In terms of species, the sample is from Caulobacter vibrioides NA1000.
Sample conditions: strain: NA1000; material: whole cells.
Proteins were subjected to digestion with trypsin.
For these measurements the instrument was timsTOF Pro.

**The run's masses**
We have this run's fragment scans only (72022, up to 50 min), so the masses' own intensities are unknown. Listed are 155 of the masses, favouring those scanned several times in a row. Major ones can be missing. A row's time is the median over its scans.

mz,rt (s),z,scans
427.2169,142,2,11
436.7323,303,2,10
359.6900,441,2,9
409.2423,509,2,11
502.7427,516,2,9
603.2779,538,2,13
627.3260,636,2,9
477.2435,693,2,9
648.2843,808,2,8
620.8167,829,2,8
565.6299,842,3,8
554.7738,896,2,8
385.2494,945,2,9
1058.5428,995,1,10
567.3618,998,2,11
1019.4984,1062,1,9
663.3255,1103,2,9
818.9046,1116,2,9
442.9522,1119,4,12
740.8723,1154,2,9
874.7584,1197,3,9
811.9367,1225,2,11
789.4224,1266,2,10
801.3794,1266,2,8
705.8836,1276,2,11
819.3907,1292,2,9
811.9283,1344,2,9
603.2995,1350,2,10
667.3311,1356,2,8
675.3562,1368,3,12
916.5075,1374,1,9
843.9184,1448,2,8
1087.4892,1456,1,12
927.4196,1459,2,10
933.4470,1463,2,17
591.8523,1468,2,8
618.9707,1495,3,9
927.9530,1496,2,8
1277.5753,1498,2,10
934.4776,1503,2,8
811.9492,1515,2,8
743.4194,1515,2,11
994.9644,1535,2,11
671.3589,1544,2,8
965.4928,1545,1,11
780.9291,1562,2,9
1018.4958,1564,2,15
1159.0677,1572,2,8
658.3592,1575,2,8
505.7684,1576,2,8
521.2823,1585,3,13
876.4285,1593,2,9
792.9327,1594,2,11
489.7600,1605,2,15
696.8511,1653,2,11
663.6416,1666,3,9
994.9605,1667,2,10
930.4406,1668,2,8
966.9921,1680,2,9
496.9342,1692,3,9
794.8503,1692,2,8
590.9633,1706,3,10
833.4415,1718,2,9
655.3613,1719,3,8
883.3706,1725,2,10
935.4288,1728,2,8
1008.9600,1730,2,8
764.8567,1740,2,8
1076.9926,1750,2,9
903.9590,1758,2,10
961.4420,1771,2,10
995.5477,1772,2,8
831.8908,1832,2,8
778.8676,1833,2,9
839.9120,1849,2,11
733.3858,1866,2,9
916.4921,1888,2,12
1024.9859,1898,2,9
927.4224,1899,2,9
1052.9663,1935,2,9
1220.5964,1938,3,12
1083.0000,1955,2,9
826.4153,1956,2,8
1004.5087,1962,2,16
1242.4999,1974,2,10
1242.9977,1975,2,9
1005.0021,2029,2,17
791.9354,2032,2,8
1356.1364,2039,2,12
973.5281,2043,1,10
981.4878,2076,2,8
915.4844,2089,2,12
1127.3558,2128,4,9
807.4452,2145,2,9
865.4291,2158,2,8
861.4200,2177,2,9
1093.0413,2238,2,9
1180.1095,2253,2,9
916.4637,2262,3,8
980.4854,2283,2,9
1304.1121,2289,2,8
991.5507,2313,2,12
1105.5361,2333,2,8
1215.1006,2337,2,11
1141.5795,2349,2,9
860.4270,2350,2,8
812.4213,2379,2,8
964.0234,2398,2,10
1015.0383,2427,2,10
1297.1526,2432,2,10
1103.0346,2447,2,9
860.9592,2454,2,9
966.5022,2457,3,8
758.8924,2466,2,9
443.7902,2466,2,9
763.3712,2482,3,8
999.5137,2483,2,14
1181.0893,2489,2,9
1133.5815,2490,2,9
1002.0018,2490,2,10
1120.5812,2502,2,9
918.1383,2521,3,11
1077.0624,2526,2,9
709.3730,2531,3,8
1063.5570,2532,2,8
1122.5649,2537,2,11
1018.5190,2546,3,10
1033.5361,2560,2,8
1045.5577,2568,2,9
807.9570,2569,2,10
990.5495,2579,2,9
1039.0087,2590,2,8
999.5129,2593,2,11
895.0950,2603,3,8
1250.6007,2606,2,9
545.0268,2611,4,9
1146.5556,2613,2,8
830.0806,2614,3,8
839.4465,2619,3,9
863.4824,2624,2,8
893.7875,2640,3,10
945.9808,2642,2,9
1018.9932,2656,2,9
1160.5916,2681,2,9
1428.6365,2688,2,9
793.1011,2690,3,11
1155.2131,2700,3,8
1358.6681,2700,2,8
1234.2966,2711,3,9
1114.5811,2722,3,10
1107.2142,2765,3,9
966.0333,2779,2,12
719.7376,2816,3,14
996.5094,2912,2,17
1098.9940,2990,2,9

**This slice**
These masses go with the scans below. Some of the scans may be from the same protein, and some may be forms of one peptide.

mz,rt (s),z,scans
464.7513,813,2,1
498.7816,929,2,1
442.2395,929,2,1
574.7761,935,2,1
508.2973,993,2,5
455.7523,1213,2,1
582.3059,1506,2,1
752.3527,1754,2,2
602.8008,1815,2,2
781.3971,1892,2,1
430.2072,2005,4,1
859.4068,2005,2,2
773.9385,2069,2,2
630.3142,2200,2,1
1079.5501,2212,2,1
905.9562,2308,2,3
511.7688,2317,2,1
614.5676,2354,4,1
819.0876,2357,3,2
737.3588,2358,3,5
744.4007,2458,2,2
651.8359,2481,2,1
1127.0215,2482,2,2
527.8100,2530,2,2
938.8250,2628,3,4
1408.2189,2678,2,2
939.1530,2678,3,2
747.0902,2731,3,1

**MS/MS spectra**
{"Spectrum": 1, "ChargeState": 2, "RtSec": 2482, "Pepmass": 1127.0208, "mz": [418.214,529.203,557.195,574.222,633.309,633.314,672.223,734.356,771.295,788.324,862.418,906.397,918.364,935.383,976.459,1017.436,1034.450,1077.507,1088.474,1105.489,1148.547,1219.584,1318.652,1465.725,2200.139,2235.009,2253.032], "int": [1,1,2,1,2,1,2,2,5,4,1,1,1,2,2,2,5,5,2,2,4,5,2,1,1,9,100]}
Top candidate: QSGDWDVFVAATNQTSQGWR (prob. 0.99)
Annotation: y3 = 418.214, b5-NH3 = 557.195, b5 = 574.222, y5 = 633.309, b6-NH3 = 672.223, y6 = 734.356, b7-NH3 = 771.295, b7 = 788.324, y7 = 862.418, b8-NH3 = 918.364, b8 = 935.383, y8 = 976.459, b9-NH3 = 1017.436, b9 = 1034.450, y9 = 1077.507, b10-NH3 = 1088.474, b10 = 1105.489, y10 = 1148.547, y11 = 1219.584, y12 = 1318.652, y13 = 1465.725, p = 2253.032

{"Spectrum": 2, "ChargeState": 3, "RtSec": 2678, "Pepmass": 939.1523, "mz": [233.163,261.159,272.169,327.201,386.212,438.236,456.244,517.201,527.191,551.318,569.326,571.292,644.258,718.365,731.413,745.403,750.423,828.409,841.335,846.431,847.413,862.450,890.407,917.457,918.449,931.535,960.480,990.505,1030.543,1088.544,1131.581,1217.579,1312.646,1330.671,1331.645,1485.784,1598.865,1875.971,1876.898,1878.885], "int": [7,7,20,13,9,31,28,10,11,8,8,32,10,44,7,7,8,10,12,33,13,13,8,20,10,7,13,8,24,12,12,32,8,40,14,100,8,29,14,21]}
Top candidate: FIVN(deam)GSNINQEIPGSLTLAQFNANPR (prob. 0.65); alternatively FIVNGSNIN(deam)QEIPGSLTLAQFNANPR (prob. 0.15); alternatively FIVNGSN(deam)INQEIPGSLTLAQFNANPR (prob. 0.10)
The site of the modification is ambiguous.
Annotation (best match): a2 = 233.163, b2 = 261.159, y2 = 272.169, y3 = 386.212, internal PGSLT = 456.244, internal PGSLTL = 569.326, y5 = 571.292, y6 = 718.365, b8-H2O = 828.409, b8 = 846.431, y8 = 917.457, b9 = 960.480, y9 = 1030.543, b10 = 1088.544, y10 = 1131.581, b11 = 1217.579, b12-H2O = 1312.646, b12 = 1330.671, y14 = 1485.784, y15 = 1598.865

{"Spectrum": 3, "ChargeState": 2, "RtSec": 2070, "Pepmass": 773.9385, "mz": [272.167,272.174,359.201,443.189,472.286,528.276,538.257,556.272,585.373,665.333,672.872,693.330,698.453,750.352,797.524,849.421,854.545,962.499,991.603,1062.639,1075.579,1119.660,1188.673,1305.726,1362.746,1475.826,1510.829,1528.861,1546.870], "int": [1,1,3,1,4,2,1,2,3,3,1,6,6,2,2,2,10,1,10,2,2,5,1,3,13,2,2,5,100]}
Top candidate: ALGGEGAHGVLILSPR (prob. 0.99)
Annotation: y2 = 272.174, y3 = 359.201, y4 = 472.286, a7 = 528.276, b7-H2O = 538.257, b7 = 556.272, y5 = 585.373, a8 = 665.333, y14-H2O 2+ = 672.872, b8 = 693.330, y6 = 698.453, b9 = 750.352, y7 = 797.524, b10 = 849.421, y8 = 854.545, b11 = 962.499, y9 = 991.603, y10 = 1062.639, b12 = 1075.579, y11 = 1119.660, b13 = 1188.673, y13 = 1305.726, y14 = 1362.746, y15 = 1475.826, p = 1546.870

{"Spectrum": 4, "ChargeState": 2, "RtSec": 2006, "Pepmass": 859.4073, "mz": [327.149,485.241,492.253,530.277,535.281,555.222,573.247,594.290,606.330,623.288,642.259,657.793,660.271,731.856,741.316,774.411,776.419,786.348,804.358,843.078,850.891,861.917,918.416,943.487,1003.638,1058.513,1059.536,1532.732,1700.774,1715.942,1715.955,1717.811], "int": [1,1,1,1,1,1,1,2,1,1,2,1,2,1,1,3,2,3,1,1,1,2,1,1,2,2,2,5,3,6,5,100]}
Top candidate: WASWEHFNELDRK (prob. 0.90)
Annotation: b3-H2O = 327.149, y9 2+ = 594.290, b5-H2O = 642.259, b5 = 660.271, y6 = 774.411, b12 2+ = 786.348, p-NH3 2+ = 850.891, p = 1717.811

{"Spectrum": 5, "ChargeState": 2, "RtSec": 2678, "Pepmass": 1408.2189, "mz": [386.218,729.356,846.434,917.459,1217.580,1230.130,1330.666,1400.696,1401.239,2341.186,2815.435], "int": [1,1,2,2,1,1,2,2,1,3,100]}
Top candidate: FIVN(deam)GSNINQEIPGSLTLAQFNANPR (prob. 0.50); alternatively none of these (prob. 0.50)
Annotation: y3 = 386.218, b8 = 846.434, y8 = 917.459, b11 = 1217.580, b12 = 1330.666, y22 = 2341.186, p = 2815.435

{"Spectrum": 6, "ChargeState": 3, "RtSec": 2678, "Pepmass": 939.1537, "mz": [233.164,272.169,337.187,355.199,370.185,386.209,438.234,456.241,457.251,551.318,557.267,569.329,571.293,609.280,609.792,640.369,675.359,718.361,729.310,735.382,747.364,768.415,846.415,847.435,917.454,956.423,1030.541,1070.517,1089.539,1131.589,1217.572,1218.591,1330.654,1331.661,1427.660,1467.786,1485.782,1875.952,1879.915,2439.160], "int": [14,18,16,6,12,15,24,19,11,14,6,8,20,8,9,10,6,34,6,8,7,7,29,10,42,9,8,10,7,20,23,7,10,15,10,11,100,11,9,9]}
Top candidate: FIVN(deam)GSNINQEIPGSLTLAQFNANPR (prob. 0.55); alternatively FIVNGSNIN(deam)QEIPGSLTLAQFNANPR (prob. 0.15); alternatively FIVNGSN(deam)INQEIPGSLTLAQFNANPR (prob. 0.10); alternatively FIVNGSNINQ(deam)EIPGSLTLAQFNANPR (prob. 0.05)
The site of the modification is ambiguous.
Annotation (best match): a2 = 233.164, y2 = 272.169, internal IPGS = 355.199, y3 = 386.209, internal PGSLT = 456.241, y4 = 457.251, internal PGSLTL = 569.329, y5 = 571.293, y6 = 718.361, y7 = 846.415, y8 = 917.454, y9 = 1030.541, b10-H2O = 1070.517, y10 = 1131.589, b11 = 1217.572, b12 = 1330.654, b12 13C = 1331.661, y14-H2O = 1467.786, y14 = 1485.782, y23-NH3 = 2439.160

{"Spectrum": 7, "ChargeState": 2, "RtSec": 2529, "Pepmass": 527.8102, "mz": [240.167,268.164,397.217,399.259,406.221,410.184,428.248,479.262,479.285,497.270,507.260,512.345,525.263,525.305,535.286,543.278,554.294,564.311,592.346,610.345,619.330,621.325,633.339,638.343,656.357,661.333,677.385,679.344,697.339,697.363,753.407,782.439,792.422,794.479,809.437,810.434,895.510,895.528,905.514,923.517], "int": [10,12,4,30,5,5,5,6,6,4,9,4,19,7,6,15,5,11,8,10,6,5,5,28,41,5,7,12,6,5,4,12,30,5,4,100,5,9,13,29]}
Top candidate: EKGLDLPGIL (prob. 0.99)
Annotation: internal LPG = 268.164, y4 = 399.259, b4 = 428.248, y5 = 512.345, b5-H2O = 525.263, b5 = 543.278, b6-H2O = 638.343, b6 = 656.357, b7 = 753.407, a8 = 782.439, b8-H2O = 792.422, b8 = 810.434, a9 = 895.528, b9-H2O = 905.514, b9 = 923.517

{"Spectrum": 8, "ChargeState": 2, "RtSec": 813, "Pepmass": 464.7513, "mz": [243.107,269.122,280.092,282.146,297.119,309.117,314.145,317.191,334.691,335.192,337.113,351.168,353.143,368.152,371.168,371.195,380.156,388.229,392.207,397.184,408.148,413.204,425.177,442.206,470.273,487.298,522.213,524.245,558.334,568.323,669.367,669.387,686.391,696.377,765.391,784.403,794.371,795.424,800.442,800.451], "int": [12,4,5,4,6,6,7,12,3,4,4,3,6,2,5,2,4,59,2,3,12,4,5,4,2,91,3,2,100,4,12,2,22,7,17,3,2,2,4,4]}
Top candidate: GANQAVAAAR (prob. 0.99)
Annotation: b3 = 243.107, internal ANQ = 314.145, y3 = 317.191, y7-NH3 2+ = 335.192, b4 = 371.168, y4 = 388.229, y8-NH3 2+ = 392.207, b5-NH3 = 425.177, b5 = 442.206, y5-NH3 = 470.273, y5 = 487.298, b6-NH3 = 524.245, y6 = 558.334, y7-NH3 = 669.367, y7 = 686.391, y8 = 800.442

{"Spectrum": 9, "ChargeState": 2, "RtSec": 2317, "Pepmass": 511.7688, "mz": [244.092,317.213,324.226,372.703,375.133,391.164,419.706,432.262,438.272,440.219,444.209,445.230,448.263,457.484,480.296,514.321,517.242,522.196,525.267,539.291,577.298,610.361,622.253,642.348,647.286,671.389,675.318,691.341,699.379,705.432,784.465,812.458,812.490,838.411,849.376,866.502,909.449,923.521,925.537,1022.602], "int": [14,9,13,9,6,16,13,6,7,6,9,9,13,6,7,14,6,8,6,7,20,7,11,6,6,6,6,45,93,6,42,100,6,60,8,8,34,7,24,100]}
Top candidate: LAFNEMVAK (prob. 0.99)
Annotation: y3 = 317.213, internal NEM = 375.133, y7 2+ = 419.706, y4 = 448.263, internal FNEM = 522.196, y5 = 577.298, y6 = 691.341, y7 = 838.411, y8 = 909.449

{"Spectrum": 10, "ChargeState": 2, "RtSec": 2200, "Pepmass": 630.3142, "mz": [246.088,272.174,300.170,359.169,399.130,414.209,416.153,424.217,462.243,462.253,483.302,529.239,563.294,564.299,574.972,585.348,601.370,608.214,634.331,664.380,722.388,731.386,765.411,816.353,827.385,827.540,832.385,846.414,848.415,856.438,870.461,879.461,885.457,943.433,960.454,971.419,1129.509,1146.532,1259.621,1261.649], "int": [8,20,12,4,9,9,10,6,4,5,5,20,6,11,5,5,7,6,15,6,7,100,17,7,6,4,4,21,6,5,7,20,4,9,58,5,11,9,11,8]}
Top candidate: LWNDPATGVMR (prob. 0.99)
Annotation: a2 = 272.174, b2 = 300.170, b3 = 414.209, internal WND = 416.153, y4 = 462.253, b4 = 529.239, y5 = 563.294, y6 = 634.331, y7 = 731.386, y8 = 846.414, y9-NH3 = 943.433, y9 = 960.454, y10-NH3 = 1129.509, y10 = 1146.532, p = 1259.621

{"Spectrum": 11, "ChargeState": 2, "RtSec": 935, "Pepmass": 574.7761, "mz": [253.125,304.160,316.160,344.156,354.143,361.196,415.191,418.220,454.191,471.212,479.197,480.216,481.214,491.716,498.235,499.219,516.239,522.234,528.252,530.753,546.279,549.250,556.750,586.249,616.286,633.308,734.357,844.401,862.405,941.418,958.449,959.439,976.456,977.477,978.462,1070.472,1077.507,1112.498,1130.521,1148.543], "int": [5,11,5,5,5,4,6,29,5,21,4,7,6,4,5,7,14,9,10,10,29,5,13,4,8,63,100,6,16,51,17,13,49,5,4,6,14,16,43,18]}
Relative to scan 1, this peptide measures about 1104.49 Da lighter. Recurring here: scan 1's y3, y5, y6, y7, y8 and y9.
Top candidate: ATNQTSQGWR (prob. 0.99)
Annotation: internal TNQ = 344.156, y2 = 361.196, b4 = 415.191, y3 = 418.220, y8-NH3 2+ = 480.216, b5-H2O = 498.235, b5-NH3 = 499.219, b5 = 516.239, y4 = 546.279, b6-NH3 = 586.249, y5-NH3 = 616.286, y5 = 633.308, y6 = 734.357, y7-H2O = 844.401, y7 = 862.405, y8-H2O = 958.449, y8-NH3 = 959.439, y8 = 976.456, y9 = 1077.507, p = 1148.543

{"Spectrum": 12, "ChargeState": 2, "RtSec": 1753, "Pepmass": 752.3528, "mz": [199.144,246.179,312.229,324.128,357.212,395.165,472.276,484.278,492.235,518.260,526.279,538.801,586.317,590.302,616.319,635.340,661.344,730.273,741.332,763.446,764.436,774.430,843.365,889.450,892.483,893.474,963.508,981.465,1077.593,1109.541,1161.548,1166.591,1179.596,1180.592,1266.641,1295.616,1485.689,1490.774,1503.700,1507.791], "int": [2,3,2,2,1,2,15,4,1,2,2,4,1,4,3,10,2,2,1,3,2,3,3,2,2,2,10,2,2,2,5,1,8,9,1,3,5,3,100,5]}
Top candidate: HADAGYDIALAC(cam)AR (prob. 0.99)
Annotation: b3 = 324.128, b4 = 395.165, y9-NH3 2+ = 518.260, y5 = 590.302, y6 = 661.344, b7 = 730.273, y7 = 774.430, b8 = 843.365, y8 = 889.450, y10 = 1109.541, y11 = 1180.592, y12 = 1295.616, p = 1503.700
Probable second peptide in the scan: VVIGDGPQREELAEKYPEVK, charge 3, m/z 752.73; its peaks: b2 = 199.144, y2 = 246.179, b3 = 312.229, y4 = 472.276, b5 = 484.278, y5 = 635.340, y8 = 963.508, y12 = 1490.774

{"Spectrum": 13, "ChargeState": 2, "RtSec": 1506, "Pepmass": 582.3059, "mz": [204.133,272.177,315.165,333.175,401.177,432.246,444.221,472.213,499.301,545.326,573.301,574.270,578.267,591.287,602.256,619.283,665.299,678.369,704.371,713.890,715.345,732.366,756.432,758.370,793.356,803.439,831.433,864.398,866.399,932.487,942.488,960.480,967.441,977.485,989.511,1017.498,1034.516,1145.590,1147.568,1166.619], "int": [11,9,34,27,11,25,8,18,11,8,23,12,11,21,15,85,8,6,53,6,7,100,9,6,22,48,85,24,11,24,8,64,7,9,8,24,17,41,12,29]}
Top candidate: RDEAFLVEGK (prob. 0.99)
Annotation: y2 = 204.133, y3-H2O = 315.165, y3 = 333.175, b3 = 401.177, y4 = 432.246, a4 = 444.221, b4 = 472.213, y5 = 545.326, p-H2O 2+ = 573.301, a5 = 591.287, b5-NH3 = 602.256, b5 = 619.283, a6 = 704.371, b6-NH3 = 715.345, b6 = 732.366, a7 = 803.439, b7 = 831.433, a8 = 932.487, b8 = 960.480, b9 = 1017.498

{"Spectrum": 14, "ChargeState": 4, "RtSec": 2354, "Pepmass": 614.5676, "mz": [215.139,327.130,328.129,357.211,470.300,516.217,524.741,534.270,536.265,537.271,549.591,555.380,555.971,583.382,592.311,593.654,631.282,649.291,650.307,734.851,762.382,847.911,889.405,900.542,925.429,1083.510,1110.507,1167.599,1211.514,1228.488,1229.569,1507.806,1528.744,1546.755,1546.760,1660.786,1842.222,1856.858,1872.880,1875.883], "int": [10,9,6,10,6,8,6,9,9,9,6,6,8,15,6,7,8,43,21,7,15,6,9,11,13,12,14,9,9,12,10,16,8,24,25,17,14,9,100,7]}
Top candidate: VKELIPDNPHLHNWLDMAGQK (prob. 0.90)
Annotation: internal PDN = 327.130, b3 = 357.211, b4 = 470.300, y5 = 534.270, b5 = 583.382, y6-H2O = 631.282, y6 = 649.291, y7 = 762.382, b13 = 1507.806, y13-H2O = 1528.744, y13 = 1546.760, y14 = 1660.786, y16 = 1872.880

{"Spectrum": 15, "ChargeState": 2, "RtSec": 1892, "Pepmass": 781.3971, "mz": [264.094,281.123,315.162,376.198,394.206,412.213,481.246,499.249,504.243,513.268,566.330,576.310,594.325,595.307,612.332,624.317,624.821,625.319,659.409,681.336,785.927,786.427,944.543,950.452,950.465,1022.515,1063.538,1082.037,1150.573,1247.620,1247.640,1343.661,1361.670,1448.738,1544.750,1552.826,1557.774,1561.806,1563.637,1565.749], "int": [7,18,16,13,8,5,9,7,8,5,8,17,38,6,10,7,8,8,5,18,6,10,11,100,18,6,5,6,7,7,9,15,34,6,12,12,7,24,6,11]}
Top candidate: TVNPSIPASTFNADK (prob. 0.90)
Annotation: b3 = 315.162, b4-H2O = 394.206, b4 = 412.213, b5 = 499.249, internal PASTF = 504.243, b6-H2O = 594.325, b6-NH3 = 595.307, b6 = 612.332, y12 2+ = 624.317, y12 2+ 13C = 624.821, y12 2+ 13C2 = 625.319, y13 2+ = 681.336, y9 = 950.452, y10 = 1063.538, y11 = 1150.573, y12 = 1247.620, y13-H2O = 1343.661, y13 = 1361.670

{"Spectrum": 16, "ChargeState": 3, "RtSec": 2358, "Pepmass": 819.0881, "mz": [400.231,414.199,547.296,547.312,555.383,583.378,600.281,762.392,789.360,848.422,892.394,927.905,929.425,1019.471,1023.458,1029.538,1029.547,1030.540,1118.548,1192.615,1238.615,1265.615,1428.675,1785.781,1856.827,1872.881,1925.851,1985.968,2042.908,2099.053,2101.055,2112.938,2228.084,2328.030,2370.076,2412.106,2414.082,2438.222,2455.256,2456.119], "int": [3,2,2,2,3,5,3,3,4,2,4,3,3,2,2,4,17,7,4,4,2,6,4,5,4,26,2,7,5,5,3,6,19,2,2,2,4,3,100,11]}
The same neutral mass as scan 14, at another charge and at about the same time. Shared peaks include that scan's b5, y7 and y16.
Top candidate: VKELIPDNPHLHNWLDMAGQK (prob. 0.90)
Annotation: a5 = 555.383, b5 = 583.378, y10 2+ = 600.281, y7 = 762.392, y16 = 1872.881, y17 = 1985.968, y18 = 2099.053, y19 = 2228.084, p = 2455.256

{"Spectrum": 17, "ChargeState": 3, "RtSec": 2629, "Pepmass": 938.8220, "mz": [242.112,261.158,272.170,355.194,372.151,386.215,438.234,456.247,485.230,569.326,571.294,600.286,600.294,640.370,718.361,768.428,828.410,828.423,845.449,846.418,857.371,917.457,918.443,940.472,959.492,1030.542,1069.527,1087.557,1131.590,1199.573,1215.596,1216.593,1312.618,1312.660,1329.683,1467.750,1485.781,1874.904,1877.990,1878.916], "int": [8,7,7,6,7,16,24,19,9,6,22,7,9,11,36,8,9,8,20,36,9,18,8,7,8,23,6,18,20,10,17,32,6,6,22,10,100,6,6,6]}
Top candidate: FIVNGSNINQEIPGSLTLAQFNANPR (prob. 0.99)
Annotation: internal PGS = 242.112, b2 = 261.158, y2 = 272.170, internal NQE = 372.151, y3 = 386.215, internal PGSLT = 456.247, internal PGSLTL = 569.326, y5 = 571.294, y6 = 718.361, b8-NH3 = 828.423, b8 = 845.449, y7 = 846.418, y8 = 917.457, b9 = 959.492, y9 = 1030.542, b10 = 1087.557, y10 = 1131.590, b11-NH3 = 1199.573, b11 = 1216.593, b12-NH3 = 1312.660, b12 = 1329.683, y14 = 1485.781

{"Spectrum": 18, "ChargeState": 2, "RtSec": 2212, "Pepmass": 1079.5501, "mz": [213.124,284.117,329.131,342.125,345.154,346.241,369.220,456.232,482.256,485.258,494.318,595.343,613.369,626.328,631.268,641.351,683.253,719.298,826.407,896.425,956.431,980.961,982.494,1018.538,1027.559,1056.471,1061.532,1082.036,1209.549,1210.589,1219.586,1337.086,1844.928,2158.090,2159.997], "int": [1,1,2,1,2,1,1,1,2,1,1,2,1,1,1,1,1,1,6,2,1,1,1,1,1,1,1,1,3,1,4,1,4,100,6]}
Top candidate: VVDPAIC(cam)ALPEDAQADFAKK (prob. 0.90)
Annotation: y3 = 346.241, b5 = 482.256, b6 = 595.343, b8 = 826.407, b10-H2O = 1018.538, y11 = 1219.586, y17 = 1844.928

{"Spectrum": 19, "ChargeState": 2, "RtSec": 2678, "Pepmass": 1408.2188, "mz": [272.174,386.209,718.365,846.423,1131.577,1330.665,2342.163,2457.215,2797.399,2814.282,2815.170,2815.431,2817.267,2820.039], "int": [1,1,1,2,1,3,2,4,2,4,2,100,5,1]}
Top candidate: FIVNGSN(deam)INQEIPGSLTLAQFNANPR (prob. 0.25); alternatively FIVNGSNIN(deam)QEIPGSLTLAQFNANPR (prob. 0.25); alternatively FIVNGSNINQ(deam)EIPGSLTLAQFNANPR (prob. 0.15); alternatively FIVN(deam)GSNINQEIPGSLTLAQFNANPR (prob. 0.15); alternatively none of these (prob. 0.20)
The site of the modification is ambiguous.
Annotation (best match): y2 = 272.174, y3 = 386.209, y6 = 718.365, b8 = 846.423, y10 = 1131.577, b12 = 1330.665, y22 = 2342.163, p = 2815.431

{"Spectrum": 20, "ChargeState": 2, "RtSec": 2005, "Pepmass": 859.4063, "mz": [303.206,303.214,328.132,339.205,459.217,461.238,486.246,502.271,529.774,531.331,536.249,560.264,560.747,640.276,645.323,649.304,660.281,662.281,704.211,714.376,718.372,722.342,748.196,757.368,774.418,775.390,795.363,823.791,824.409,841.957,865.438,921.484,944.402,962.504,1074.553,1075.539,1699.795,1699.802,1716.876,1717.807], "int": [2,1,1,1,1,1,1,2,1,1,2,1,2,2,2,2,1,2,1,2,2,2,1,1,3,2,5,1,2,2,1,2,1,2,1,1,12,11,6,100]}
Top candidate: WASWEHFNELDRK (prob. 0.90)
Annotation: y2 = 303.214, y7 2+ = 461.238, y8 2+ = 529.774, y4 = 531.331, b5 = 660.281, y11-NH3 2+ = 722.342, y12-H2O 2+ = 757.368, y6 = 774.418, y7 = 921.484, b7 = 944.402, p = 1717.807

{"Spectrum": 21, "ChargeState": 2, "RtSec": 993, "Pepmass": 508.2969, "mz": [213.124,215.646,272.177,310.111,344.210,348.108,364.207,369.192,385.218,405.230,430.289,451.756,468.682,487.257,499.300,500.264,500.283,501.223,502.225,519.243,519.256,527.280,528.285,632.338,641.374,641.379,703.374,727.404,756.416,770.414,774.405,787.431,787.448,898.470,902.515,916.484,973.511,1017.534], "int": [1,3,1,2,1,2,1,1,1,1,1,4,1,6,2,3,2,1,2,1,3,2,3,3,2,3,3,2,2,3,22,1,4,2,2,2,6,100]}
Top candidate: LKAAIDQTR (prob. 0.99)
Annotation: y8 2+ = 451.756, p-H2O 2+ = 499.300, y4-NH3 = 502.225, y4 = 519.256, y5 = 632.338, y6 = 703.374, y7 = 774.405, y8 = 902.515

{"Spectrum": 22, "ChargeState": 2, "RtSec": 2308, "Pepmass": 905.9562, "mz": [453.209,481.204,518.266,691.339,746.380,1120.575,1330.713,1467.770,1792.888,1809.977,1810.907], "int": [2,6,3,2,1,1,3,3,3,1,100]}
Top candidate: DLDHPIFQVIDQQSR (prob. 0.90)
Annotation: a4 = 453.209, b4 = 481.204, y4 = 518.266, b6 = 691.339, y6 = 746.380, y9 = 1120.575, y11 = 1330.713, y12 = 1467.770, p = 1810.907

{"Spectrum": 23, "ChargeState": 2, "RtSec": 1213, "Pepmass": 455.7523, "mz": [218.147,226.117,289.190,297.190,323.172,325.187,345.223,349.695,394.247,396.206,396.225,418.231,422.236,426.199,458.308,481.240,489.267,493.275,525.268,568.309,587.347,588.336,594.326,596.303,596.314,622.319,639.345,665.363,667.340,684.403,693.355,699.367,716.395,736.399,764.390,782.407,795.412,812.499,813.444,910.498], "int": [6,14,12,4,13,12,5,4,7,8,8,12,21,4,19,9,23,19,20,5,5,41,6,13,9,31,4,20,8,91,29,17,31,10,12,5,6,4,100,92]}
Top candidate: PPQVAEAAK (prob. 0.99)
Annotation: y2 = 218.147, internal PQ = 226.117, y3 = 289.190, b3 = 323.172, internal PQV = 325.187, y7-H2O 2+ = 349.695, a4 = 394.247, internal PQVA = 396.225, y4 = 418.231, b4 = 422.236, y5 = 489.267, b5 = 493.275, internal PQVAE = 525.268, y6 = 588.336, a6 = 594.326, internal PQVAEA = 596.303, b6 = 622.319, a7 = 665.363, b7 = 693.355, y7-NH3 = 699.367, y7 = 716.395, a8 = 736.399, b8 = 764.390, y8 = 813.444, p = 910.498

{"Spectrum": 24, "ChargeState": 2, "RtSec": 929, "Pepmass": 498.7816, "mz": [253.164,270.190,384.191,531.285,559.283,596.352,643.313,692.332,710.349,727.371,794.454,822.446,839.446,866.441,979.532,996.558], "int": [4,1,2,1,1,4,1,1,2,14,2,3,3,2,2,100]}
Top candidate: IRPATGPER (prob. 0.99)
Annotation: b2-NH3 = 253.164, b2 = 270.190, y3-NH3 = 384.191, y5 = 559.283, b6 = 596.352, y7-NH3 = 710.349, y7 = 727.371, a8 = 794.454, b8 = 822.446, y8-NH3 = 866.441, p = 996.558

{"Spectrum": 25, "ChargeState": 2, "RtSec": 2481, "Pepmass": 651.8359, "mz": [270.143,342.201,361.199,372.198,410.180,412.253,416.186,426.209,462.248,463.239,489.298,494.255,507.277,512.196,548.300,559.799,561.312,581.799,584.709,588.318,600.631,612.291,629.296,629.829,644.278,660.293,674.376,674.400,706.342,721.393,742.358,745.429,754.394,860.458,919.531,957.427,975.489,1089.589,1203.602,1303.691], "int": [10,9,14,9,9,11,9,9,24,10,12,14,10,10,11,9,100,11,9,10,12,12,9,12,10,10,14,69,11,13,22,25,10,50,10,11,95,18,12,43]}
Top candidate: none found

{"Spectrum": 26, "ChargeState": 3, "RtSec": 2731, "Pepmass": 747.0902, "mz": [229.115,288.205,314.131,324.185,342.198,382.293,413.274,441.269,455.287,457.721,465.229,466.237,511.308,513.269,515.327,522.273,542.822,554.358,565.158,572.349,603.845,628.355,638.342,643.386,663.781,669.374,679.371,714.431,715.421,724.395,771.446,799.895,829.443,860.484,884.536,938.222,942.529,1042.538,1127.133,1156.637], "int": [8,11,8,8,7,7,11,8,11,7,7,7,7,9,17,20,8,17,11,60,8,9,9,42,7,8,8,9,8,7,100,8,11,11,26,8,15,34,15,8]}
Top candidate: LMSRPDQTIIVTLGAAGAAVVR (prob. 0.90)
Annotation: b8 2+ = 465.229, y5 = 515.327, y12 2+ = 542.822, y6 = 572.349, y7 = 643.386, b12-H2O 2+ = 669.374, y8 = 714.431, y9 = 771.446, y10 = 884.536, b9 = 1042.538

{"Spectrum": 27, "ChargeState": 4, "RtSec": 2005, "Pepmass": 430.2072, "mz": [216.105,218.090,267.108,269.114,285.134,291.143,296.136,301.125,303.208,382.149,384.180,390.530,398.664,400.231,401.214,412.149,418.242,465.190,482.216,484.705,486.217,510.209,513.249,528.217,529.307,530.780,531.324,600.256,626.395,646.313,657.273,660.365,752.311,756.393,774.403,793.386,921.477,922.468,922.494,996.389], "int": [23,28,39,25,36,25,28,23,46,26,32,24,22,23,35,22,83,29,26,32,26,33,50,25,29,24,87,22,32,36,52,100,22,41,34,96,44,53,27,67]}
The same neutral mass as scan 20, at another charge and at about the same time. Shared peaks include scan 20's y4, y6 and y7.
Top candidate: WASWEHFNELDRK (prob. 0.90)
Annotation: y3-H2O = 400.231, y3-NH3 = 401.214, y3 = 418.242, internal EHFN = 528.217, y4 = 531.324, internal WEHF = 600.256, y5 = 660.365, y6-H2O = 756.393, y6 = 774.403, y7 = 921.477

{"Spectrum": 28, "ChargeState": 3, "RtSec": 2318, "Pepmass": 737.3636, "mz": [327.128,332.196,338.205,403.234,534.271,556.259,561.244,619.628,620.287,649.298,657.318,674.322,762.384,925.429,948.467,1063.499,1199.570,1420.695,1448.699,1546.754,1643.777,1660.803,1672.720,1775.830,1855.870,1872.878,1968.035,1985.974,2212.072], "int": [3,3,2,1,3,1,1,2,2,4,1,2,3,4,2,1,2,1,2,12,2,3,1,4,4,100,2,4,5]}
Compared with scan 14, the neutral mass is about 245.17 Da lighter. The peaks in common include that scan's y5, y6, y7, y13, y14 and y16. Shifted by that mass: that scan's b5 to 338.205 (b3 here).
Top candidate: (pyro)-ELIPDNPHLHNWLDMAGQK (prob. 0.70); alternatively none of these (prob. 0.30)
Annotation: internal PDN = 327.128, y3 = 332.196, b3 = 338.205, y4 = 403.234, y5 = 534.271, internal PDNPH = 561.244, y6 = 649.298, internal PDNPHL = 674.322, y7 = 762.384, y8 = 948.467, y10 = 1199.570, b12 = 1448.699, y13 = 1546.754, y14-NH3 = 1643.777, y14 = 1660.803, y15 = 1775.830, y16-NH3 = 1855.870, y16 = 1872.878, y17 = 1985.974

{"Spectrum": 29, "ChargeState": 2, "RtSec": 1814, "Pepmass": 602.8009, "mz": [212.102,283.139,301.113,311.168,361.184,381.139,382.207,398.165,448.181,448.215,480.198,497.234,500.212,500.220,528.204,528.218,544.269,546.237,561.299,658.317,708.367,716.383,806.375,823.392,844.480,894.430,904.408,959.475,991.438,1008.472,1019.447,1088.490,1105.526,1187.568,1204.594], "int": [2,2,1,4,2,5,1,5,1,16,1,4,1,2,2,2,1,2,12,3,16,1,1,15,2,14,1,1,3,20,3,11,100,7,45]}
Top candidate: VPNADFISADR (prob. 0.99)
Annotation: internal PN = 212.102, internal PNA = 283.139, internal NAD = 301.113, b3 = 311.168, y3 = 361.184, b4 = 382.207, internal PNAD = 398.165, internal NADF = 448.181, y4 = 448.215, b5 = 497.234, y5-NH3 = 544.269, y5 = 561.299, internal PNADFI = 658.317, y6 = 708.367, y7 = 823.392, y8 = 894.430, y9-NH3 = 991.438, y9 = 1008.472, y10-NH3 = 1088.490, y10 = 1105.526, p = 1204.594

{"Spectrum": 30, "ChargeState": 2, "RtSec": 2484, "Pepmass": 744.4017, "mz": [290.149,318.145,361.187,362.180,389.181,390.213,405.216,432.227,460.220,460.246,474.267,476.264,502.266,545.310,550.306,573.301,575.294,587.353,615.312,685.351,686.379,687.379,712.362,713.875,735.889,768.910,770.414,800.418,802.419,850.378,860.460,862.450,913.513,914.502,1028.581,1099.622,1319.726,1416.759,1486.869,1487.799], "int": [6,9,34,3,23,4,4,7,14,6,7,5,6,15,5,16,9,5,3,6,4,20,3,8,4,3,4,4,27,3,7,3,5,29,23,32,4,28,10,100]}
Top candidate: APGYAILNLNAGWK (prob. 0.99)
Annotation: internal PGY = 318.145, a4 = 361.187, b4 = 389.181, y3 = 390.213, b5 = 460.220, internal PGYAI = 502.266, a6 = 545.310, y10 2+ = 550.306, b6 = 573.301, y5 = 575.294, b7 = 686.379, p-NH3 2+ = 735.889, b8 = 800.418, y7 = 802.419, b9 = 913.513, y9 = 1028.581, y10 = 1099.622, y12 = 1319.726, y13 = 1416.759, p = 1487.799

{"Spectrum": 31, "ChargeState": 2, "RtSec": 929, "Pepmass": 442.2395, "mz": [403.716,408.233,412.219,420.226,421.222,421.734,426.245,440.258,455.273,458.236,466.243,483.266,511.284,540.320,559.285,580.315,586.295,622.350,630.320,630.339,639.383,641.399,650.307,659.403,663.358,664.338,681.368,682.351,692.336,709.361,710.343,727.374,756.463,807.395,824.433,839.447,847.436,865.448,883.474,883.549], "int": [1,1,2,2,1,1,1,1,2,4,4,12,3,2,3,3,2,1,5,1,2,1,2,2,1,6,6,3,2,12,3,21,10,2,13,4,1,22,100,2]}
Compared with scan 24, this peptide measures about 113.08 Da lighter. Recurring here: that scan's y5 and y7. Shifted by that mass: that scan's b6 to 483.266 (b5 here), b8 to 709.361 (b7 here).
Top candidate: RPATGPER (prob. 0.99)
Annotation: b4-H2O = 408.233, b4 = 426.245, a5 = 455.273, y4 = 458.236, b5-NH3 = 466.243, b5 = 483.266, y5 = 559.285, b6 = 580.315, y6 = 630.320, a7 = 681.368, b7-NH3 = 692.336, b7 = 709.361, y7-NH3 = 710.343, y7 = 727.374, p = 883.474

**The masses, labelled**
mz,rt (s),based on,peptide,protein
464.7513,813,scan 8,GANQAVAAAR,rbsK
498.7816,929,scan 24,IRPATGPER,hutU
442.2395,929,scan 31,RPATGPER,hutU
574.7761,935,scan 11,ATNQTSQGWR,TonB dependent receptor (A0A0H3CDK2)
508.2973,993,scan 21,LKAAIDQTR,phosphoserine transaminase (A0A0H3CCZ2)
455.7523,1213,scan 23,PPQVAEAAK,hutU
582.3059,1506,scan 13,RDEAFLVEGK,rbsK
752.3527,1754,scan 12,HADAGYDIALAC(cam)AR,hutU
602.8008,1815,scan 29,VPNADFISADR,phosphoserine transaminase (A0A0H3CCZ2)
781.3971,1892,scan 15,TVNPSIPASTFNADK,TonB dependent receptor (A0A0H3CDK2)
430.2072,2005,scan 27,WASWEHFNELDRK,hutU
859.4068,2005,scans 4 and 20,WASWEHFNELDRK,hutU
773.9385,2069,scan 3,ALGGEGAHGVLILSPR,phosphoserine transaminase (A0A0H3CCZ2)
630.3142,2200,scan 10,LWNDPATGVMR,hutU
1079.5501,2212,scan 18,VVDPAIC(cam)ALPEDAQADFAKK,phosphoserine transaminase (A0A0H3CCZ2)
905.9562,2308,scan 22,DLDHPIFQVIDQQSR,TonB dependent receptor (A0A0H3CDK2)
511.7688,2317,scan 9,LAFNEMVAK,hutU
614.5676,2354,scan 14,VKELIPDNPHLHNWLDMAGQK,hutU
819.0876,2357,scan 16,VKELIPDNPHLHNWLDMAGQK,hutU
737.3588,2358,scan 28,(pyro)-ELIPDNPHLHNWLDMAGQK (uncertain),"hutU, if the peptide is right"
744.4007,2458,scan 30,APGYAILNLNAGWK,TonB dependent receptor (A0A0H3CDK2)
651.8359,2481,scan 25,unknown,-
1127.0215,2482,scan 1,QSGDWDVFVAATNQTSQGWR,TonB dependent receptor (A0A0H3CDK2)
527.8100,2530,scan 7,EKGLDLPGIL,hutU
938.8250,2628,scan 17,FIVNGSNINQEIPGSLTLAQFNANPR,TonB dependent receptor (A0A0H3CDK2)
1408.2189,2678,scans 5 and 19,FIVN(deam)GSNINQEIPGSLTLAQFNANPR (uncertain),"TonB dependent receptor (A0A0H3CDK2), if the peptide is right"
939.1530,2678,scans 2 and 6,FIVN(deam)GSNINQEIPGSLTLAQFNANPR (site uncertain),TonB dependent receptor (A0A0H3CDK2)
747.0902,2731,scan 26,LMSRPDQTIIVTLGAAGAAVVR,rbsK

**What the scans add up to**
- Scans 1, 2, 6, 11, 15, 17, 19, 22 and 30: 6 peptides of TonB dependent receptor (CCNA_03615, A0A0H3CDK2). These scans cover residues 204-223, 249-274, 318-332, 522-536 and 621-634 of its 686 residues. Scan 5 may belong here too.
- Scans 3, 18, 21 and 29: 4 peptides of phosphoserine transaminase (CCNA_03323, A0A0H3CCZ2). These scans cover residues 51-59, 154-164, 196-211 and 319-338 of its 396 residues.
- Scans 4, 7, 9, 10, 12, 14, 16, 20, 23, 24, 27 and 31: 9 peptides of Urocanate hydratase (hutU, B8H2R9). These scans cover residues 10-18, 110-122, 290-298, 378-398, 421-429 and 520-554 of its 554 residues. Scan 28 may belong here too.
- Scans 8, 13 and 26: 3 peptides of Ribokinase (rbsK, A0A0H3C8D6). These scans cover residues 40-49 and 208-239 of its 303 residues.